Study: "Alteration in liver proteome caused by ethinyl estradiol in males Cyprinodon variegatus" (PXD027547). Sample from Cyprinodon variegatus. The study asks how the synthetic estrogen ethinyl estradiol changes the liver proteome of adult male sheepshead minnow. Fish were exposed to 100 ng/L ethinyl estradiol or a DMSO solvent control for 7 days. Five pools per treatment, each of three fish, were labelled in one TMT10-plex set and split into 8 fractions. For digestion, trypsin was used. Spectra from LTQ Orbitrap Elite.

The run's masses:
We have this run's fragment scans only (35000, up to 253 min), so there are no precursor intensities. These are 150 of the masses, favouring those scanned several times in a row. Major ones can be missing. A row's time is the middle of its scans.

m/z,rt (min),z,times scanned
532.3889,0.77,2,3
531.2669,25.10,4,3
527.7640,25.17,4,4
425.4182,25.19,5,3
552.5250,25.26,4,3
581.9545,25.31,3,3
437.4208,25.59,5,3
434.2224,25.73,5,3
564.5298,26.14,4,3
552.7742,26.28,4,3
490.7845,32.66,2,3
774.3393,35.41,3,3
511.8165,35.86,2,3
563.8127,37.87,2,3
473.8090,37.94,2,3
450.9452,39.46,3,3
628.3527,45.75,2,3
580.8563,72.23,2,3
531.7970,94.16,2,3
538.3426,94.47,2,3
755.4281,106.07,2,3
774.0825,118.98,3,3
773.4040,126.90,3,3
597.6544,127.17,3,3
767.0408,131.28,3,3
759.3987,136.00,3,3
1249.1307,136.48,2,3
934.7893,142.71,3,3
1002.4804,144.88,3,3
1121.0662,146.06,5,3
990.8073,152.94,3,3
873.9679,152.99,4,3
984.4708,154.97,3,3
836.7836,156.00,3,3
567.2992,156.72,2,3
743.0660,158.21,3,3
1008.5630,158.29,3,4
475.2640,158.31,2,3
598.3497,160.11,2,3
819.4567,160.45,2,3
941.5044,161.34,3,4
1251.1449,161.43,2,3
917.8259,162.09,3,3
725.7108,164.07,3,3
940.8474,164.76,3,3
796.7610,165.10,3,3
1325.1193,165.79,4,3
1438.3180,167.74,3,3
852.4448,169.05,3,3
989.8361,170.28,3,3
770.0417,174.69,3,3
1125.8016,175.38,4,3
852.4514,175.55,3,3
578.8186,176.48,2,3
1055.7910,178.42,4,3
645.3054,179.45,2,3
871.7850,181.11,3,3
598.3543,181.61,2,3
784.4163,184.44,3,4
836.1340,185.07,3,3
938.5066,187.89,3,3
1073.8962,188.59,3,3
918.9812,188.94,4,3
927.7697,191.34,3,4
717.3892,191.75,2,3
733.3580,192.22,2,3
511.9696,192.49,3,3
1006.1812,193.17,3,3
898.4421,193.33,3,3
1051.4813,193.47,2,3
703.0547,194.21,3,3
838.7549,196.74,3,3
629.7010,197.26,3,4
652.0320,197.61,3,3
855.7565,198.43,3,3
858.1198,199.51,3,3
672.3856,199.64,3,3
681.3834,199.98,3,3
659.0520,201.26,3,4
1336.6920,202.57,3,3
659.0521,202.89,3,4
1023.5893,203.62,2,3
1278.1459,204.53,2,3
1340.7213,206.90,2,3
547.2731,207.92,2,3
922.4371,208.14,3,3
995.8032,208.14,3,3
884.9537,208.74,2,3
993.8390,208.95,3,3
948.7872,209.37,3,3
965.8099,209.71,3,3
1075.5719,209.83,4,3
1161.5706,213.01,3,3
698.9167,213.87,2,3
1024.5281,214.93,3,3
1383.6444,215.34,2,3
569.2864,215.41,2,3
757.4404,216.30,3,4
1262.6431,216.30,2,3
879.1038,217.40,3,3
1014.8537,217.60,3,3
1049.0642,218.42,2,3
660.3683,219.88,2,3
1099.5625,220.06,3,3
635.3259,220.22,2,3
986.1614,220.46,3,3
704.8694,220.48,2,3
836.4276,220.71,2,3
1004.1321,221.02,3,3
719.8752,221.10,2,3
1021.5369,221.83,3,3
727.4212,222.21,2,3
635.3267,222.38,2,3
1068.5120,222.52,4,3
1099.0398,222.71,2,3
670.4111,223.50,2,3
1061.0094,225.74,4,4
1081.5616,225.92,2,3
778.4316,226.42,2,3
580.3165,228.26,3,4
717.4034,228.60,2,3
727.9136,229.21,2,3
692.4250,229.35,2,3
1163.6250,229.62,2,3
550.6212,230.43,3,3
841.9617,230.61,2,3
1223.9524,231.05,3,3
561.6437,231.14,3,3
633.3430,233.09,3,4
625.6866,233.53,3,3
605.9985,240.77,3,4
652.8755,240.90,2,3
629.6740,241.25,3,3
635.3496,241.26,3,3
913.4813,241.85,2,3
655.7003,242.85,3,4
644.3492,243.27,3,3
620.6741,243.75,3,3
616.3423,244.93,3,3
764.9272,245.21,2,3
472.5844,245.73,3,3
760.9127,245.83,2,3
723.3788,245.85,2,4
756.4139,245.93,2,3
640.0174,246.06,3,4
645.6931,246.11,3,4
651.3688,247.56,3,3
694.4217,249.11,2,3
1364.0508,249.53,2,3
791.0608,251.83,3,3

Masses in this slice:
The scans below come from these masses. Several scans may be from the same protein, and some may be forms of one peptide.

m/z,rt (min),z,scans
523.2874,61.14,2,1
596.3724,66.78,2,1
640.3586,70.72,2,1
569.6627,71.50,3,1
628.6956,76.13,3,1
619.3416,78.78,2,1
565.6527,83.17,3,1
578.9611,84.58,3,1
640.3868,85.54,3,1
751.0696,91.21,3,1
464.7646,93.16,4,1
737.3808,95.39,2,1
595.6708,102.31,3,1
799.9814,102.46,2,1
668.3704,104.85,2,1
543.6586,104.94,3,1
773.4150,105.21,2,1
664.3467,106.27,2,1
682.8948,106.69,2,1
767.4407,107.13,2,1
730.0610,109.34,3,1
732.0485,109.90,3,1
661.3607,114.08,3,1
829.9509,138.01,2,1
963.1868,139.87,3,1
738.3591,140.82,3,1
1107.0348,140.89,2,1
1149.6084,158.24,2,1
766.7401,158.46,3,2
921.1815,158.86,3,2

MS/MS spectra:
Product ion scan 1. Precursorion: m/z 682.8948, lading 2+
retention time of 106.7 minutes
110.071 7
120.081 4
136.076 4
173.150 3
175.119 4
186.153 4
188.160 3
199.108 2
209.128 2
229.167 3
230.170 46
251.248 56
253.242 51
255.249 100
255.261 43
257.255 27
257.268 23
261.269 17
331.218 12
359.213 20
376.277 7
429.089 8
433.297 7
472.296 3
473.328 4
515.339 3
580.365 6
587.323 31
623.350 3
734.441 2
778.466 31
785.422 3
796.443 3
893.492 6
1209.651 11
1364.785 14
Assigned peaks: {"y1": 376.28, "y2": 433.30, "y3": 580.37, "y5": 778.47, "y6": 893.49, "b1": 359.21, "b2": 472.30, "b3": 587.32, "b5": 785.42, "a1": 331.22, "p": 1364.79, "imm. F": 120.08, "tag ion": 230.17}
Interpretation: [+229.1629]-EIDPTFGK[+229.1629] - 0.90
From: Solute carrier family 3 member 2 (A0A3Q2EAU9)

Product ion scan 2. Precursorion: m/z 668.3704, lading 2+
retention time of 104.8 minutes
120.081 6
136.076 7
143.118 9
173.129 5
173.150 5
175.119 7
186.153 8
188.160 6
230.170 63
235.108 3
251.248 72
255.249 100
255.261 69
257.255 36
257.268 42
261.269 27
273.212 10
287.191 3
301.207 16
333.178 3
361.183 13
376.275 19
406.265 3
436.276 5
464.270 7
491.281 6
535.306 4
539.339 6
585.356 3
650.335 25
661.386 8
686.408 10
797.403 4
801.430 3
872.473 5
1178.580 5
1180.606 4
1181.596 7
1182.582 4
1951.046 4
Assigned peaks: {"y1": 376.28, "y2": 539.34, "y3": 686.41, "y4": 801.43, "y5": 872.47, "b1": 301.21, "b2": 464.27, "b3": 535.31, "b4": 650.34, "b5": 797.40, "a1": 273.21, "a2": 436.28, "imm. F": 120.08, "imm. Y": 136.08, "tag ion": 230.17}
Interpretation: [+229.1629]-AYADFYK[+229.1629] - 0.99
From: Cytochrome c oxidase subunit 6C (A0A3Q2DUV9)

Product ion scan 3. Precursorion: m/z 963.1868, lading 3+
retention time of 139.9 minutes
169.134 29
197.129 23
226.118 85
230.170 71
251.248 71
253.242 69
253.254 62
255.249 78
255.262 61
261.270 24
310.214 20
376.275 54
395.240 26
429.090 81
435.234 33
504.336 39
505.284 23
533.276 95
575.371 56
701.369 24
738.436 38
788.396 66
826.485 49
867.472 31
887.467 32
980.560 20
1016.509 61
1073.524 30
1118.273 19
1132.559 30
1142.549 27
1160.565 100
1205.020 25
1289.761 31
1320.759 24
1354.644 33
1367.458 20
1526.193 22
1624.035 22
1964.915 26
Assigned peaks: {"y1": 376.28, "y2": 504.34, "y3": 575.37, "y4": 738.44, "y5": 867.47, "y6": 980.56, "y9": 1289.76, "b3": 533.28, "b5": 701.37, "b6": 788.40, "b7": 887.47, "b8": 1016.51, "b9": 1073.52, "b10": 1160.57, "b10-H2O": 1142.55, "a3": 505.28, "internal PV-CO": 169.13, "internal PV": 197.13, "internal PQ": 226.12, "internal PVL": 310.21, "tag ion": 230.17}
Interpretation: [+229.1629]-SSEPASVEGSPQVNPVLLEYAQK[+229.1629] - 0.99
From: Small membrane A-kinase anchor protein (A0A3Q2G771)

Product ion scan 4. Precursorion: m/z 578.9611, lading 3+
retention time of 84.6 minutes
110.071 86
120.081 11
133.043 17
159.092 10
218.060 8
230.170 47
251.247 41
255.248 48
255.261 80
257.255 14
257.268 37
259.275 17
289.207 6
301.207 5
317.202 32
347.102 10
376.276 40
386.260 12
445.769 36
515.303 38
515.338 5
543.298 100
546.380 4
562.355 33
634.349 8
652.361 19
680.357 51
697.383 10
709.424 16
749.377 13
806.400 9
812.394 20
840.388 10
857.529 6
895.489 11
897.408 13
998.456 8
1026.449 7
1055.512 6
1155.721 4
Assigned peaks: {"y1": 376.28, "y2": 562.36, "y3": 709.42, "y5": 895.49, "y6": 1055.51, "b1": 317.20, "b3": 543.30, "b4": 680.36, "b5": 840.39, "b6": 897.41, "b7": 1026.45, "a1": 289.21, "a2": 386.26, "a3": 515.30, "a4": 652.36, "a5": 812.39, "a7": 998.46, "internal C[+57.0215]G": 218.06, "internal C[+57.0215]GE": 347.10, "imm. H": 110.07, "imm. F": 120.08, "imm. C(cam)": 133.04, "imm. W": 159.09, "tag ion": 230.17}
Interpretation: [+229.1629]-SPEHC[+57.0215]GEFWK[+229.1629] - 0.99
From: Enoyl-CoA delta isomerase 1, mitochondrial (A0A3Q2DX51)

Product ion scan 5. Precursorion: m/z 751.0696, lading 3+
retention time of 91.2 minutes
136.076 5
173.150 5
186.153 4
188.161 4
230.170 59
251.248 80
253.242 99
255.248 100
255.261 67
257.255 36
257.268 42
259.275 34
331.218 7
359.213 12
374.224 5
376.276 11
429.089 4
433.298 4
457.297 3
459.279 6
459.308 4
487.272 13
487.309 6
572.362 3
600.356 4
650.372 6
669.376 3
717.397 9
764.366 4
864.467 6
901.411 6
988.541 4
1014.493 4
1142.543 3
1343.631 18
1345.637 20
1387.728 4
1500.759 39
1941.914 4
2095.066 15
Assigned peaks: {"y1": 376.28, "y7": 1387.73, "b2": 374.22, "b3": 487.31, "b4": 650.37, "b6": 864.47, "a3": 459.31, "imm. Y": 136.08, "tag ion": 230.17}
Interpretation: [+229.1629]-GSIYVDEDK[+229.1629]SC[+57.0215]YK[+229.1629] - 0.90
From: Prostamide/prostaglandin F synthase (A0A3Q2E1X1)

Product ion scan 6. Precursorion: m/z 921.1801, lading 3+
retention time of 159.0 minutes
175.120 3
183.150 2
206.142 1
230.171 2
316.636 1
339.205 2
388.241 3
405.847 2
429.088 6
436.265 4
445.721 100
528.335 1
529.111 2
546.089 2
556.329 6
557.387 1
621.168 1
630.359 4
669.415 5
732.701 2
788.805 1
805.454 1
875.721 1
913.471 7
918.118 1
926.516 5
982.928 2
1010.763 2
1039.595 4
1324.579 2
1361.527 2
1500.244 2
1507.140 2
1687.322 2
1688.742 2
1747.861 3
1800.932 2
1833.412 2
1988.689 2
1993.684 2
Assigned peaks: {"y1": 175.12, "y6": 630.36, "y9": 913.47, "b2": 388.24, "b4": 556.33, "b5": 669.42, "b7": 926.52, "b8": 1039.60, "a4": 528.34, "tag ion": 230.17}
Interpretation: [+229.1629]-SAPAIQELPIQSAITVPADGAVIDR - 0.90
From: Sulfite oxidase (A0A3Q2DM92)

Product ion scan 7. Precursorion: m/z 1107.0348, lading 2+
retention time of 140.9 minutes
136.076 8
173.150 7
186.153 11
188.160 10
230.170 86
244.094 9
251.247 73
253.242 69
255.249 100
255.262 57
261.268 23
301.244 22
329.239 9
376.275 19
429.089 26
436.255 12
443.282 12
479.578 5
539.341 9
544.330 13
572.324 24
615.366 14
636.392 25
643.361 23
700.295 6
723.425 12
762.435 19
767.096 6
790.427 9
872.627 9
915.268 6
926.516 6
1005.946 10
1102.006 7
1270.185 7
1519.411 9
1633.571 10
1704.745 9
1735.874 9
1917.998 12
Assigned peaks: {"y1": 376.28, "y2": 539.34, "y3": 636.39, "y4": 723.43, "b1": 329.24, "b3": 443.28, "b4": 572.32, "b5": 643.36, "b6": 790.43, "a1": 301.24, "a4": 544.33, "a5": 615.37, "a6": 762.44, "internal GGE": 244.09, "imm. Y": 136.08, "tag ion": 230.17}
Interpretation: [+229.1629]-VGGEAFFC[+57.0215]YDDSPYK[+229.1629] - 0.99
From: Hydroxy-delta-5-steroid dehydrogenase, 3 beta- and steroid delta-isomerase (A0A3Q2E282)

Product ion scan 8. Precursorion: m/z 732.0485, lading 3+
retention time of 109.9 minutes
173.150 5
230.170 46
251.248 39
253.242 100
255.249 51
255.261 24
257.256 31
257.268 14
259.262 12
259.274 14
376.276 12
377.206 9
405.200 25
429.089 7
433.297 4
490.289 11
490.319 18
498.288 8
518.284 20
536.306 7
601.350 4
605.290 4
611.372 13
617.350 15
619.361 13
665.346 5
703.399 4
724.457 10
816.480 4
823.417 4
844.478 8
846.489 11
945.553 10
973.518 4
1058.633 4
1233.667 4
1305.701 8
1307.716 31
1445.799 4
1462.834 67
Assigned peaks: {"y1": 376.28, "y2": 433.30, "y3": 490.32, "y8": 945.55, "y9": 1058.63, "tag ion": 230.17}
Interpretation: [+229.1629]-AMC[+57.0215]EVMGQLGVAIDGGK[+229.1629] - 0.30; alternatively something unlisted - 0.70
From: Phosphoribosylformylglycinamidine synthase (A0A3Q2CY86), if the peptide is right

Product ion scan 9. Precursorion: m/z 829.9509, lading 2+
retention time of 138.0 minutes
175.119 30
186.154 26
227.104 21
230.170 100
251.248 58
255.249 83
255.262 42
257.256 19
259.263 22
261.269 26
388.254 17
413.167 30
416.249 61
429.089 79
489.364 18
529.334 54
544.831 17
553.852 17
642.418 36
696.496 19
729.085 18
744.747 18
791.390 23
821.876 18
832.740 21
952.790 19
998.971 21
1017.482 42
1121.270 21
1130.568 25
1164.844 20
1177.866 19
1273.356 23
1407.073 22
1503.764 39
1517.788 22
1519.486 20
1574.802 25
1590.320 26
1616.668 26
Assigned peaks: {"y1": 175.12, "y7": 791.39, "y9": 1017.48, "y10": 1130.57, "b1": 416.25, "b2": 529.33, "b3": 642.42, "a1": 388.25, "internal PEGE": 413.17, "tag ion": 230.17}
Interpretation: [+229.1629]-WLLPEGEISTER - 0.90
From: Endoplasmic reticulum protein 27 (A0A3Q2CEI0)

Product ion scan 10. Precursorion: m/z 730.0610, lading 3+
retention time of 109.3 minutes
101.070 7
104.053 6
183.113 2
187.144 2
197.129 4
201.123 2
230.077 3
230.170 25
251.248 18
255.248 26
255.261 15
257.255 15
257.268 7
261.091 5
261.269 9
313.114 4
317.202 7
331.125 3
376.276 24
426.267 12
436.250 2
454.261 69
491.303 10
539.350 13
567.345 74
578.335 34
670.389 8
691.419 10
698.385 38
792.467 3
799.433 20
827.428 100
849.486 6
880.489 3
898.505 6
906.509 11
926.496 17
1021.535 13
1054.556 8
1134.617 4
Assigned peaks: {"y1": 376.28, "y2": 491.30, "y3": 578.34, "y4": 691.42, "y5": 792.47, "y6": 849.49, "y7": 906.51, "y8": 1021.54, "y9": 1134.62, "b1": 317.20, "b2": 454.26, "b3": 567.35, "b4": 698.39, "b5": 827.43, "b6": 926.50, "b7": 1054.56, "b2-H2O": 436.25, "a2": 426.27, "a3": 539.35, "a4": 670.39, "a5": 799.43, "a6": 898.51, "internal IS-H2O": 183.11, "internal IS": 201.12, "internal N[+0.9840]GG": 230.08, "internal ME": 261.09, "internal N[+0.9840]GGT": 331.13, "imm. Q": 101.07, "imm. M": 104.05, "tag ion": 230.17}
Interpretation: [+229.1629]-SHLMEVQLN[+0.9840]GGTISDK[+229.1629] - 0.90
From: Large ribosomal subunit protein uL3 (A0A3Q2GKK8)

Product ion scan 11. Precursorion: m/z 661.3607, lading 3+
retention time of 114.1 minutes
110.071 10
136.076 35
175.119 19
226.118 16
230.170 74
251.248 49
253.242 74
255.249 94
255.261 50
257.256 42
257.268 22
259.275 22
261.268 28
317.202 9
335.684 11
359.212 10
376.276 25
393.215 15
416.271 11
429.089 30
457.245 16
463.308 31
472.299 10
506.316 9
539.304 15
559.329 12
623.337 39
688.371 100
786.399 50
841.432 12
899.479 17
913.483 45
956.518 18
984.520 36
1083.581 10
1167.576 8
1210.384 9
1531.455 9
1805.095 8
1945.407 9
Assigned peaks: {"y1": 376.28, "y2": 463.31, "y3": 623.34, "y4": 786.40, "y5": 899.48, "b1": 359.21, "b2": 472.30, "b3": 559.33, "b4": 688.37, "b7": 913.48, "b8": 984.52, "b9": 1083.58, "a8": 956.52, "internal PAG": 226.12, "imm. Y": 136.08, "tag ion": 230.17}
Interpretation: [+229.1629]-ELSEPAGAVIYC[+57.0215]SK[+229.1629] - 0.99
From: Phosphoribosylformylglycinamidine synthase (A0A3Q2CY86)

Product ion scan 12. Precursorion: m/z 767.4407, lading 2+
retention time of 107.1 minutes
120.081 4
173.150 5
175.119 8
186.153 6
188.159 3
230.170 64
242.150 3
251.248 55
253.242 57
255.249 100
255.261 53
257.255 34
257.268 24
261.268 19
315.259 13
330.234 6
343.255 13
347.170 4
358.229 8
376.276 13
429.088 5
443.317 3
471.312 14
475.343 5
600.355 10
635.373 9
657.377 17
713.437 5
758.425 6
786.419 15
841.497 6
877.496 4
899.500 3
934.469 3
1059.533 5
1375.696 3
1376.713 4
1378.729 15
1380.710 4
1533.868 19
Assigned peaks: {"y1": 376.28, "y2": 475.34, "y3": 635.37, "y5": 877.50, "b1": 343.26, "b2": 471.31, "b4": 657.38, "b5": 786.42, "b6": 899.50, "b7": 1059.53, "a1": 315.26, "a2": 443.32, "a5": 758.43, "p": 1533.87, "tag ion": 230.17}
Interpretation: [+229.1629]-LQADELC[+57.0215]VK[+229.1629] - 0.99
From: Phosphoribosylformylglycinamidine synthase (A0A3Q2CY86)

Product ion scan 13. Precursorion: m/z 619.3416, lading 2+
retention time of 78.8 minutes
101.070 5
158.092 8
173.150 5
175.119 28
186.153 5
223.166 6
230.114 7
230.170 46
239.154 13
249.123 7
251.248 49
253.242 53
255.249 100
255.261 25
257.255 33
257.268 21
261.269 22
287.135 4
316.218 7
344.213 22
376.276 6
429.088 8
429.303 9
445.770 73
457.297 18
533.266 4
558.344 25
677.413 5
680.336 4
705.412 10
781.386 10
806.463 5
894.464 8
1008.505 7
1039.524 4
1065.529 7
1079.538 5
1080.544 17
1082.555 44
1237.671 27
Assigned peaks: {"y1": 175.12, "y4": 533.27, "y5": 680.34, "y6": 781.39, "y7": 894.46, "b1": 344.21, "b2": 457.30, "b3": 558.34, "b4": 705.41, "b5": 806.46, "y1-NH3": 158.09, "y2-NH3": 287.14, "a1": 316.22, "a2": 429.30, "a4": 677.41, "p": 1237.67, "imm. Q": 101.07, "tag ion": 230.17}
Interpretation: [+229.1629]-NITFTQER - 0.99
From: Phenylalanine--tRNA ligase beta subunit (A0A3Q2EDM5)

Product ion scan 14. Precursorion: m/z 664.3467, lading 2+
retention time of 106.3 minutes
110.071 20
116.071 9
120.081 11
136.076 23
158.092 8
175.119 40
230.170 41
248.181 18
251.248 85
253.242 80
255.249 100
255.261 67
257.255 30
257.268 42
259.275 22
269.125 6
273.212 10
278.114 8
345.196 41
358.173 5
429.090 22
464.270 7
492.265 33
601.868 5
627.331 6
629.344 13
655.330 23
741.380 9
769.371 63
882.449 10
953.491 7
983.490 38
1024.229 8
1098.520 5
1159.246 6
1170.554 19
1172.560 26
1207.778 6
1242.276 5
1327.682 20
Assigned peaks: {"y1": 175.12, "y8": 983.49, "b1": 345.20, "b2": 492.27, "b3": 655.33, "b4": 769.37, "b5": 882.45, "b6": 953.49, "y1-NH3": 158.09, "y3-NH3": 358.17, "a2": 464.27, "a3": 627.33, "a4": 741.38, "p": 1327.68, "imm. F": 120.08, "imm. Y": 136.08, "tag ion": 230.17}
Interpretation: [+229.1629]-DFYNLAAER - 0.99
From: Hydroxy-delta-5-steroid dehydrogenase, 3 beta- and steroid delta-isomerase (A0A3Q2E282)

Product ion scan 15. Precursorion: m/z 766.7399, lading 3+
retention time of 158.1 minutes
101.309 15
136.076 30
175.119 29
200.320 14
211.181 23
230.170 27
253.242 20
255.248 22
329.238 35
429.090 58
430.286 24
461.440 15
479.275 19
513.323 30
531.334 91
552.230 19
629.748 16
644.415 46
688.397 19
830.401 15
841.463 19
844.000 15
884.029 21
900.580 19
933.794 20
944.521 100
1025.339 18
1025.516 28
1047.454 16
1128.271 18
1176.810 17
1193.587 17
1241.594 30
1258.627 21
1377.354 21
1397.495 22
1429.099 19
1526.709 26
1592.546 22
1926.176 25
Assigned peaks: {"y1": 175.12, "y6": 688.40, "y9": 1025.52, "y11": 1241.59, "y14": 1526.71, "b1": 329.24, "b2": 430.29, "b3": 531.33, "b4": 644.42, "b7": 944.52, "b3-H2O": 513.32, "imm. Y": 136.08, "tag ion": 230.17}
Interpretation: [+229.1629]-VTTLQGDITDYSSVLEATR - 0.99
From: Hydroxy-delta-5-steroid dehydrogenase, 3 beta- and steroid delta-isomerase (A0A3Q2E282)

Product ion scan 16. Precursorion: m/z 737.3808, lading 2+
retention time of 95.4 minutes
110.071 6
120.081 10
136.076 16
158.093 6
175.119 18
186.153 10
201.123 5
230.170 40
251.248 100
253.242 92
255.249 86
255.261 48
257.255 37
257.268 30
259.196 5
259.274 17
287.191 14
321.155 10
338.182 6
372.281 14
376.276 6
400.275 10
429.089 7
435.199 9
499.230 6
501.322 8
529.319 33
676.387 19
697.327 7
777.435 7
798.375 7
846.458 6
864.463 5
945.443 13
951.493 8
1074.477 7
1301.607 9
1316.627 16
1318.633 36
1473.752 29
Assigned peaks: {"y1": 175.12, "y2": 338.18, "y6": 697.33, "y7": 798.38, "y8": 945.44, "y9": 1074.48, "b1": 287.19, "b2": 400.28, "b3": 529.32, "b4": 676.39, "b5": 777.44, "b6": 864.46, "b7": 951.49, "y1-NH3": 158.09, "y2-NH3": 321.16, "y3-NH3": 435.20, "b6-H2O": 846.46, "a1": 259.20, "a2": 372.28, "a3": 501.32, "p": 1473.75, "imm. F": 120.08, "imm. Y": 136.08, "tag ion": 230.17}
Interpretation: [+229.1629]-GLEFTSSANYR - 0.99
From: Acyl-coenzyme A thioesterase 1-like (A0A3Q2CSJ8)

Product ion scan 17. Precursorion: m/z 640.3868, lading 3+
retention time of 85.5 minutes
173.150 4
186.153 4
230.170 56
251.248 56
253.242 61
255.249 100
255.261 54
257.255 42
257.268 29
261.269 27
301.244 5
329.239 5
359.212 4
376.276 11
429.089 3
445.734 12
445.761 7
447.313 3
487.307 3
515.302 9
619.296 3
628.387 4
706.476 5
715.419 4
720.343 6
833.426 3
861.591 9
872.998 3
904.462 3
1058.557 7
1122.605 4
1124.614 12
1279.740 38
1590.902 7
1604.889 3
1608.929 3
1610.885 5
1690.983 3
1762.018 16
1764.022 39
Assigned peaks: {"y1": 376.28, "y3": 861.59, "y10": 1590.90, "b1": 329.24, "b3": 515.30, "b4": 628.39, "b5": 715.42, "b8": 1058.56, "a1": 301.24, "a3": 487.31, "tag ion": 230.17}
Interpretation: [+229.1629]-VGELSVEDQK[+229.1629]K[+229.1629] - 0.90
From: Sulfite oxidase (A0A3Q2DM92)

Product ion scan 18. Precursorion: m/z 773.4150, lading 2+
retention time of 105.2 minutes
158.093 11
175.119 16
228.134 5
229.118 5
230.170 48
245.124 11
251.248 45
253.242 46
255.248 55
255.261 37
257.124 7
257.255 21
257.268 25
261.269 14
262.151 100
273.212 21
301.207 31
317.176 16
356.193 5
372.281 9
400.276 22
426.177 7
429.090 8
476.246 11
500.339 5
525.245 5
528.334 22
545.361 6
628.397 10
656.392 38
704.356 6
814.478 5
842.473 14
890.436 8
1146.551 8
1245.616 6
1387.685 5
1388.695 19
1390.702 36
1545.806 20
Assigned peaks: {"y1": 175.12, "y2": 262.15, "y4": 476.25, "y6": 704.36, "y7": 890.44, "y9": 1146.55, "y10": 1245.62, "b1": 301.21, "b2": 400.28, "b3": 528.33, "b4": 656.39, "b5": 842.47, "y1-NH3": 158.09, "y2-NH3": 245.12, "a1": 273.21, "a2": 372.28, "a3": 500.34, "a4": 628.40, "a5": 814.48, "internal VQ": 228.13, "internal VE": 229.12, "internal QQ": 257.12, "internal VQQ": 356.19, "tag ion": 230.17}
Interpretation: [+229.1629]-AVQQWVEVDSR - 0.99
From: Small membrane A-kinase anchor protein (A0A3Q2G771)

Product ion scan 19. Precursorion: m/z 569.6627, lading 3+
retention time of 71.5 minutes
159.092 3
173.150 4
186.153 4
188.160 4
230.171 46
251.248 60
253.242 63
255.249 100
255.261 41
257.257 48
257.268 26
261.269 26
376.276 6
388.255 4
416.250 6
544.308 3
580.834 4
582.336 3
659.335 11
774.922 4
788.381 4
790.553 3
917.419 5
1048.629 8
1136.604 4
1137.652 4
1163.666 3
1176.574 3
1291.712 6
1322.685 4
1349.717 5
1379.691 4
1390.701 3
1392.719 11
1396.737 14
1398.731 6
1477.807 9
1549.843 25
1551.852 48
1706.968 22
Assigned peaks: {"y1": 376.28, "y3": 790.55, "y5": 1048.63, "y6": 1163.67, "y6++": 582.34, "y7": 1291.71, "b1": 416.25, "b2": 544.31, "b3": 659.34, "b4": 788.38, "b5": 917.42, "a1": 388.26, "p": 1706.97, "imm. W": 159.09, "tag ion": 230.17}
Interpretation: [+229.1629]-WQDEEGK[+229.1629]K[+229.1629] - 0.90
From: Large ribosomal subunit protein uL3 (A0A3Q2GKK8)

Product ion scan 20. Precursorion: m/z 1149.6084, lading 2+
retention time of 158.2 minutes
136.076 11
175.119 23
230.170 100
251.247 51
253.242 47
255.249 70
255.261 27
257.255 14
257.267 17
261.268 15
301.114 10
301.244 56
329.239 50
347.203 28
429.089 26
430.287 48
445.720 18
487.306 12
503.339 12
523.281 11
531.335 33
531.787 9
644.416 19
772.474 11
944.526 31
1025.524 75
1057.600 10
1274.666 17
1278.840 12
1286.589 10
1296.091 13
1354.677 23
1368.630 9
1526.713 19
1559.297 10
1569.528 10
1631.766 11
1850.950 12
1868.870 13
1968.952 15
Same neutral mass as scan 15, in a different charge state and at about the same time. The peaks in common include that scan's b1, b2, b3, b4, b7, y1, y9 and y14.
Assigned peaks: {"y1": 175.12, "y3": 347.20, "y9": 1025.52, "y12": 1354.68, "y14": 1526.71, "b1": 329.24, "b2": 430.29, "b3": 531.34, "b4": 644.42, "b5": 772.47, "b7": 944.53, "b8": 1057.60, "a1": 301.24, "a3": 503.34, "internal QGD": 301.11, "imm. Y": 136.08, "tag ion": 230.17}
Interpretation: [+229.1629]-VTTLQGDITDYSSVLEATR - 0.99
From: Hydroxy-delta-5-steroid dehydrogenase, 3 beta- and steroid delta-isomerase (A0A3Q2E282)

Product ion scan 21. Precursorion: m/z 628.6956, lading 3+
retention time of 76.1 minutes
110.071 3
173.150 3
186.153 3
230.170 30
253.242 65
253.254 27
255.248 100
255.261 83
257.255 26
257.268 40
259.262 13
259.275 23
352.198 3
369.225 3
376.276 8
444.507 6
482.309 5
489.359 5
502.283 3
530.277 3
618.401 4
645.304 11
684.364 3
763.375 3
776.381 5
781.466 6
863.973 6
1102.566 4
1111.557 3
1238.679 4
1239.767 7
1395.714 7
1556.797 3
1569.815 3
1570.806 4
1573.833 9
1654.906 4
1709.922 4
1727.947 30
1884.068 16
Assigned peaks: {"y1": 376.28, "y2": 489.36, "y3": 618.40, "y4": 781.47, "y6": 1239.77, "b3": 530.28, "b4": 645.30, "b8": 1395.71, "a3": 502.28, "p": 1884.07, "tag ion": 230.17}
Interpretation: [+229.1629]-GNEDTK[+229.1629]YEIK[+229.1629] - 0.90
From: Hydroxy-delta-5-steroid dehydrogenase, 3 beta- and steroid delta-isomerase (A0A3Q2E282)

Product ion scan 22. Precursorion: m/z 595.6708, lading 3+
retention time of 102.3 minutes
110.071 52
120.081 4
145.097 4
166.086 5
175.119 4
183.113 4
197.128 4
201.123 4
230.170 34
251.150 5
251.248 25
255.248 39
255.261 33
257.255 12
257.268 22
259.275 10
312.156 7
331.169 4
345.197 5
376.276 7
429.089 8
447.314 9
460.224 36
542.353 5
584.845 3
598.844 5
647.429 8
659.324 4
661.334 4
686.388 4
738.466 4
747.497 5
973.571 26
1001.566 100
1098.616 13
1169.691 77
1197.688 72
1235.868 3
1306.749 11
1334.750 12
Assigned peaks: {"y1": 166.09, "b1": 345.20, "b2": 460.22, "b5": 1001.57, "b6": 1098.62, "b7": 1197.69, "b8": 1334.75, "a5": 973.57, "a7": 1169.69, "a8": 1306.75, "internal PV": 197.13, "internal HL": 251.15, "internal PSK[+229.1629]": 542.35, "internal PSK[+229.1629]PV": 738.47, "imm. H": 110.07, "imm. F": 120.08, "tag ion": 230.17}
Interpretation: [+229.1629]-DDPSK[+229.1629]PVHLTAF - 0.99
From: Large ribosomal subunit protein uL3 (A0A3Q2GKK8)

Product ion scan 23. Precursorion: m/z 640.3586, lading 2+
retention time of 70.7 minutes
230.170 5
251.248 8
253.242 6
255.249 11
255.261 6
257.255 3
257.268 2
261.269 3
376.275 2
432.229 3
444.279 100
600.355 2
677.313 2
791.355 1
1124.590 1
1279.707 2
Assigned peaks: {"y1": 376.28, "b2": 432.23, "b4": 677.31, "b5": 791.36, "p": 1279.71, "tag ion": 230.17}
Interpretation: [+229.1629]-SDMNNIK[+229.1629] - 0.90
From: Sulfite oxidase (A0A3Q2DM92)

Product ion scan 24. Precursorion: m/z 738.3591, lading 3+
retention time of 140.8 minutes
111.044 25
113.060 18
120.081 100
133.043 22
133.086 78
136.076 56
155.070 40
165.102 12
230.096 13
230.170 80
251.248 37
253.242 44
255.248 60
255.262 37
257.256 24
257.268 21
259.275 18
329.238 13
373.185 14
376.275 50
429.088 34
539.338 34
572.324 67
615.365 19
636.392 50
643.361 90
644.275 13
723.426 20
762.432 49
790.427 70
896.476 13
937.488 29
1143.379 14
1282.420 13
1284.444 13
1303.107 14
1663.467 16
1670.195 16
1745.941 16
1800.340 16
Same neutral mass as scan 7, at another charge and at about the same time. Recurring here: scan 7's b1, b4, b5, b6, y1, y2, y3 and y4.
Assigned peaks: {"y1": 376.28, "y2": 539.34, "y3": 636.39, "y4": 723.43, "b1": 329.24, "b4": 572.32, "b5": 643.36, "b6": 790.43, "b7": 937.49, "a5": 615.37, "a6": 762.43, "imm. F": 120.08, "imm. C(cam)": 133.04, "imm. Y": 136.08, "tag ion": 230.17}
Interpretation: [+229.1629]-VGGEAFFC[+57.0215]YDDSPYK[+229.1629] - 0.99
From: Hydroxy-delta-5-steroid dehydrogenase, 3 beta- and steroid delta-isomerase (A0A3Q2E282)

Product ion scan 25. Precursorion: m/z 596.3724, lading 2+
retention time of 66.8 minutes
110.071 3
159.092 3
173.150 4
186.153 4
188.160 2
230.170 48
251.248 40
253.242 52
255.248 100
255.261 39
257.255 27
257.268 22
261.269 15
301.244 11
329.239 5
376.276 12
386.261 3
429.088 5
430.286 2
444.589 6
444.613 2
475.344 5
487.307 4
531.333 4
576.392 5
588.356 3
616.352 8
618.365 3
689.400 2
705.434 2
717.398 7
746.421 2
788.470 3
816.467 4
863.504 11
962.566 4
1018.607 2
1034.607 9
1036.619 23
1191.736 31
Assigned peaks: {"y1": 376.28, "y2": 475.34, "y3": 576.39, "y4": 705.43, "y6": 863.50, "b1": 329.24, "b2": 386.26, "b3": 487.31, "b4": 616.35, "b5": 717.40, "b6": 816.47, "y5-H2O": 788.47, "a1": 301.24, "a4": 588.36, "a5": 689.40, "p": 1191.74, "tag ion": 230.17}
Interpretation: [+229.1629]-VGTETVK[+229.1629] - 0.90
From: Phosphoribosylformylglycinamidine synthase (A0A3Q2CY86)

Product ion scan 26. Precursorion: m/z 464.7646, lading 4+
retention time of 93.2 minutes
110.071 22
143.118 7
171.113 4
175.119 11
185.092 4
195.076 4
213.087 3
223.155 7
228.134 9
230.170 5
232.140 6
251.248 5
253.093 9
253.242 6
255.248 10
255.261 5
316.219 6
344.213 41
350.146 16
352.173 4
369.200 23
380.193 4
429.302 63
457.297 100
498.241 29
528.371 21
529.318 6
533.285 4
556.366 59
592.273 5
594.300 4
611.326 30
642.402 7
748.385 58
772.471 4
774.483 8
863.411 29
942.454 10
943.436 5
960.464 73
Assigned peaks: {"y1": 175.12, "y2": 232.14, "y3": 369.20, "y4": 498.24, "y5": 611.33, "y6": 748.39, "y7": 863.41, "y8": 960.46, "y11++": 594.30, "b2": 344.21, "b3": 457.30, "b4": 556.37, "y3-NH3": 352.17, "y8-H2O": 942.45, "y8-NH3": 943.44, "a2": 316.22, "a3": 429.30, "a4": 528.37, "internal GL-CO": 143.12, "internal GL": 171.11, "internal PD-CO": 185.09, "internal PD": 213.09, "internal IGG": 228.13, "internal DH": 253.09, "internal PDH": 350.15, "internal HIE": 380.19, "internal PDHIE": 592.27, "imm. H": 110.07, "tag ion": 230.17}
Interpretation: [+229.1629]-GGLVIGGIPDHIEHGR - 0.99
From: Hydroxy-delta-5-steroid dehydrogenase, 3 beta- and steroid delta-isomerase (A0A3Q2E282)

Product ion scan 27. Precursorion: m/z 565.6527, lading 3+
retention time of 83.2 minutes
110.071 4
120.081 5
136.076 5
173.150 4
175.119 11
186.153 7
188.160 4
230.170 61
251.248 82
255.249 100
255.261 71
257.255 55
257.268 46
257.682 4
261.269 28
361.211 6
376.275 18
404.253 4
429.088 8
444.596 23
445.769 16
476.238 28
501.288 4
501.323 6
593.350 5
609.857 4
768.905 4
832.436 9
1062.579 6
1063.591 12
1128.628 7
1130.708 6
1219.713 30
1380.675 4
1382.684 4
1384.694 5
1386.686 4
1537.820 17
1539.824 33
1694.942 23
Assigned peaks: {"y1": 376.28, "y6": 1219.71, "b1": 361.21, "b2": 476.24, "p": 1694.94, "tag ion": 230.17}
Interpretation: [+229.1629]-MDPEEMK[+229.1629]K[+229.1629] - 0.40; alternatively something unlisted - 0.60
From: Translocase of outer mitochondrial membrane 5 homolog (yeast) (A0A3Q2CVK4), if the peptide is right

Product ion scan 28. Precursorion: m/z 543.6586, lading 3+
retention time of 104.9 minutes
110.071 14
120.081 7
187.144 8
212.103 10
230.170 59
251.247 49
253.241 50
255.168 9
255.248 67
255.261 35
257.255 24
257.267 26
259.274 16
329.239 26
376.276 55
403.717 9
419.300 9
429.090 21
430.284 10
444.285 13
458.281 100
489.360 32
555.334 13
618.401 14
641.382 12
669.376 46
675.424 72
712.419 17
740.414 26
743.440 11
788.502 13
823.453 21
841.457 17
Assigned peaks: {"y1": 376.28, "y2": 489.36, "y3": 618.40, "y4": 675.42, "y5": 788.50, "b1": 329.24, "b2": 458.28, "b3": 555.33, "b4": 669.38, "b5": 740.41, "b6": 841.46, "b6-H2O": 823.45, "a2": 430.28, "a4": 641.38, "a5": 712.42, "internal PN": 212.10, "tag ion": 230.17}
Interpretation: [+229.1629]-VEPNATIGEIK[+229.1629] - 0.99
From: Very-long-chain enoyl-CoA reductase (A0A3Q2DYF0)

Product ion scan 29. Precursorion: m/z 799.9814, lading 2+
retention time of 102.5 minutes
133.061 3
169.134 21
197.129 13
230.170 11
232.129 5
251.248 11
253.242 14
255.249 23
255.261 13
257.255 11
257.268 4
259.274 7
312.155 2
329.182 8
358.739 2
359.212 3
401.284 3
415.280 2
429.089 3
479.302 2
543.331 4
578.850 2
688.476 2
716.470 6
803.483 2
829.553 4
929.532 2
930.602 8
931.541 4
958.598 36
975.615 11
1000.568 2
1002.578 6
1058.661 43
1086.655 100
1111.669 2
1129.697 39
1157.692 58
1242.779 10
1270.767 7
Assigned peaks: {"y1": 133.06, "y2": 232.13, "y3": 329.18, "b1": 359.21, "b2": 716.47, "b3": 829.55, "b4": 958.60, "b5": 1086.66, "b6": 1157.69, "b7": 1270.77, "y3-NH3": 312.16, "a2": 688.48, "a4": 930.60, "a5": 1058.66, "a6": 1129.70, "a7": 1242.78, "internal PV-CO": 169.13, "internal PV": 197.13, "tag ion": 230.17}
Interpretation: [+229.1629]-EK[+229.1629]LEQAIPVN - 0.99
From: Large ribosomal subunit protein uL3 (A0A3Q2GKK8)

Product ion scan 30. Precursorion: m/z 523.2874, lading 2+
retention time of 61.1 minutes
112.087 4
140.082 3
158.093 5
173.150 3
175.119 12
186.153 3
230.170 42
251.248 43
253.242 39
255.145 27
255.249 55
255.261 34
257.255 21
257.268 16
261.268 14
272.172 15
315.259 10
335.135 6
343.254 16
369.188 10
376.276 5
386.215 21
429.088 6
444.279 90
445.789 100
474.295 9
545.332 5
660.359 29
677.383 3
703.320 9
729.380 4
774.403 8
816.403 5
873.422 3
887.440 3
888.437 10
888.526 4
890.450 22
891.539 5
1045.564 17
Assigned peaks: {"y1": 175.12, "y2": 272.17, "y3": 386.22, "y6": 703.32, "b1": 343.25, "b2": 474.30, "b3": 545.33, "b4": 660.36, "b5": 774.40, "y1-NH3": 158.09, "y2-NH3": 255.15, "y3-NH3": 369.19, "a1": 315.26, "p": 1045.56, "imm. R-NH3": 112.09, "tag ion": 230.17}
Interpretation: [+229.1629]-IMADNPR - 0.99
From: Enoyl-CoA delta isomerase 1, mitochondrial (A0A3Q2DX51)

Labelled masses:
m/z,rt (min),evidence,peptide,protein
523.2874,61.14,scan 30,[+229.1629]-IMADNPR,"Enoyl-CoA delta isomerase 1, mitochondrial (A0A3Q2DX51)"
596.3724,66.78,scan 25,[+229.1629]-VGTETVK[+229.1629],Phosphoribosylformylglycinamidine synthase (A0A3Q2CY86)
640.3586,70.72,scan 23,[+229.1629]-SDMNNIK[+229.1629],Sulfite oxidase (A0A3Q2DM92)
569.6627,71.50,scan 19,[+229.1629]-WQDEEGK[+229.1629]K[+229.1629],Large ribosomal subunit protein uL3 (A0A3Q2GKK8)
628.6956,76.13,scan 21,[+229.1629]-GNEDTK[+229.1629]YEIK[+229.1629],"Hydroxy-delta-5-steroid dehydrogenase, 3 beta- and steroid delta-isomerase (A0A3Q2E282)"
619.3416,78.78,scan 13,[+229.1629]-NITFTQER,Phenylalanine--tRNA ligase beta subunit (A0A3Q2EDM5)
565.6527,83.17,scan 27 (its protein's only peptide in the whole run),[+229.1629]-MDPEEMK[+229.1629]K[+229.1629] (only a guess),"Translocase of outer mitochondrial membrane 5 homolog (yeast) (A0A3Q2CVK4), if the peptide is right (rests on one peptide)"
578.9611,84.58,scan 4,[+229.1629]-SPEHC[+57.0215]GEFWK[+229.1629],"Enoyl-CoA delta isomerase 1, mitochondrial (A0A3Q2DX51)"
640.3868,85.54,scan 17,[+229.1629]-VGELSVEDQK[+229.1629]K[+229.1629],Sulfite oxidase (A0A3Q2DM92)
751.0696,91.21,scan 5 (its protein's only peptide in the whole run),[+229.1629]-GSIYVDEDK[+229.1629]SC[+57.0215]YK[+229.1629],Prostamide/prostaglandin F synthase (A0A3Q2E1X1) (rests on one peptide)
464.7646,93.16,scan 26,[+229.1629]-GGLVIGGIPDHIEHGR,"Hydroxy-delta-5-steroid dehydrogenase, 3 beta- and steroid delta-isomerase (A0A3Q2E282)"
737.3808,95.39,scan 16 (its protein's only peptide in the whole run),[+229.1629]-GLEFTSSANYR,Acyl-coenzyme A thioesterase 1-like (A0A3Q2CSJ8) (rests on one peptide)
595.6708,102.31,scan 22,[+229.1629]-DDPSK[+229.1629]PVHLTAF,Large ribosomal subunit protein uL3 (A0A3Q2GKK8)
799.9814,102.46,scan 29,[+229.1629]-EK[+229.1629]LEQAIPVN,Large ribosomal subunit protein uL3 (A0A3Q2GKK8)
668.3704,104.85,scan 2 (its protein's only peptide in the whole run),[+229.1629]-AYADFYK[+229.1629],Cytochrome c oxidase subunit 6C (A0A3Q2DUV9) (rests on one peptide)
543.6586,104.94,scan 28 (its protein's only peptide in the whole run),[+229.1629]-VEPNATIGEIK[+229.1629],Very-long-chain enoyl-CoA reductase (A0A3Q2DYF0) (rests on one peptide)
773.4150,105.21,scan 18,[+229.1629]-AVQQWVEVDSR,Small membrane A-kinase anchor protein (A0A3Q2G771)
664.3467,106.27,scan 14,[+229.1629]-DFYNLAAER,"Hydroxy-delta-5-steroid dehydrogenase, 3 beta- and steroid delta-isomerase (A0A3Q2E282)"
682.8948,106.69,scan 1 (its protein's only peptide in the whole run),[+229.1629]-EIDPTFGK[+229.1629],Solute carrier family 3 member 2 (A0A3Q2EAU9) (rests on one peptide)
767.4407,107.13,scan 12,[+229.1629]-LQADELC[+57.0215]VK[+229.1629],Phosphoribosylformylglycinamidine synthase (A0A3Q2CY86)
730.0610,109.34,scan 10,[+229.1629]-SHLMEVQLN[+0.9840]GGTISDK[+229.1629],Large ribosomal subunit protein uL3 (A0A3Q2GKK8)
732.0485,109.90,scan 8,[+229.1629]-AMC[+57.0215]EVMGQLGVAIDGGK[+229.1629] (only a guess),"Phosphoribosylformylglycinamidine synthase (A0A3Q2CY86), if the peptide is right"
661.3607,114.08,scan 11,[+229.1629]-ELSEPAGAVIYC[+57.0215]SK[+229.1629],Phosphoribosylformylglycinamidine synthase (A0A3Q2CY86)
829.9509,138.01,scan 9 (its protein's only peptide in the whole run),[+229.1629]-WLLPEGEISTER,Endoplasmic reticulum protein 27 (A0A3Q2CEI0) (rests on one peptide)
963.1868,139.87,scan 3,[+229.1629]-SSEPASVEGSPQVNPVLLEYAQK[+229.1629],Small membrane A-kinase anchor protein (A0A3Q2G771)
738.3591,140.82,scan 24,[+229.1629]-VGGEAFFC[+57.0215]YDDSPYK[+229.1629],"Hydroxy-delta-5-steroid dehydrogenase, 3 beta- and steroid delta-isomerase (A0A3Q2E282)"
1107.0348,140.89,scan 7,[+229.1629]-VGGEAFFC[+57.0215]YDDSPYK[+229.1629],"Hydroxy-delta-5-steroid dehydrogenase, 3 beta- and steroid delta-isomerase (A0A3Q2E282)"
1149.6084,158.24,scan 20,[+229.1629]-VTTLQGDITDYSSVLEATR,"Hydroxy-delta-5-steroid dehydrogenase, 3 beta- and steroid delta-isomerase (A0A3Q2E282)"
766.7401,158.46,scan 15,[+229.1629]-VTTLQGDITDYSSVLEATR,"Hydroxy-delta-5-steroid dehydrogenase, 3 beta- and steroid delta-isomerase (A0A3Q2E282)"
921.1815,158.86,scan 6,[+229.1629]-SAPAIQELPIQSAITVPADGAVIDR,Sulfite oxidase (A0A3Q2DM92)

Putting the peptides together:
- Scans 3 and 18: 2 peptides of Small membrane A-kinase anchor protein (A0A3Q2G771). These scans cover residues 32-54 and 63-73 of its 85 residues.
- Scans 4 and 30: 2 peptides of Enoyl-CoA delta isomerase 1, mitochondrial (A0A3Q2DX51). These scans cover residues 111-120 and 159-165 of its 296 residues.
- Scans 6, 17 and 23: 3 peptides of Sulfite oxidase (A0A3Q2DM92). These scans cover residues 115-125, 229-235 and 377-401 of its 517 residues.
- Scans 7, 14, 15, 20, 21, 24 and 26: 5 peptides of Hydroxy-delta-5-steroid dehydrogenase, 3 beta- and steroid delta-isomerase (A0A3Q2E282). These scans cover residues 59-77, 144-153, 203-227 and 251-265 of its 366 residues.
- Scans 10, 19, 22 and 29: 4 peptides of Large ribosomal subunit protein uL3 (A0A3Q2GKK8). These scans cover residues 35-46, 137-144, 178-193 and 199-208 of its 403 residues.
- Scans 11, 12 and 25: 3 peptides of Phosphoribosylformylglycinamidine synthase (A0A3Q2CY86). These scans cover residues 526-539, 803-809 and 1012-1020 of its 1318 residues. Scan 8 may belong here too.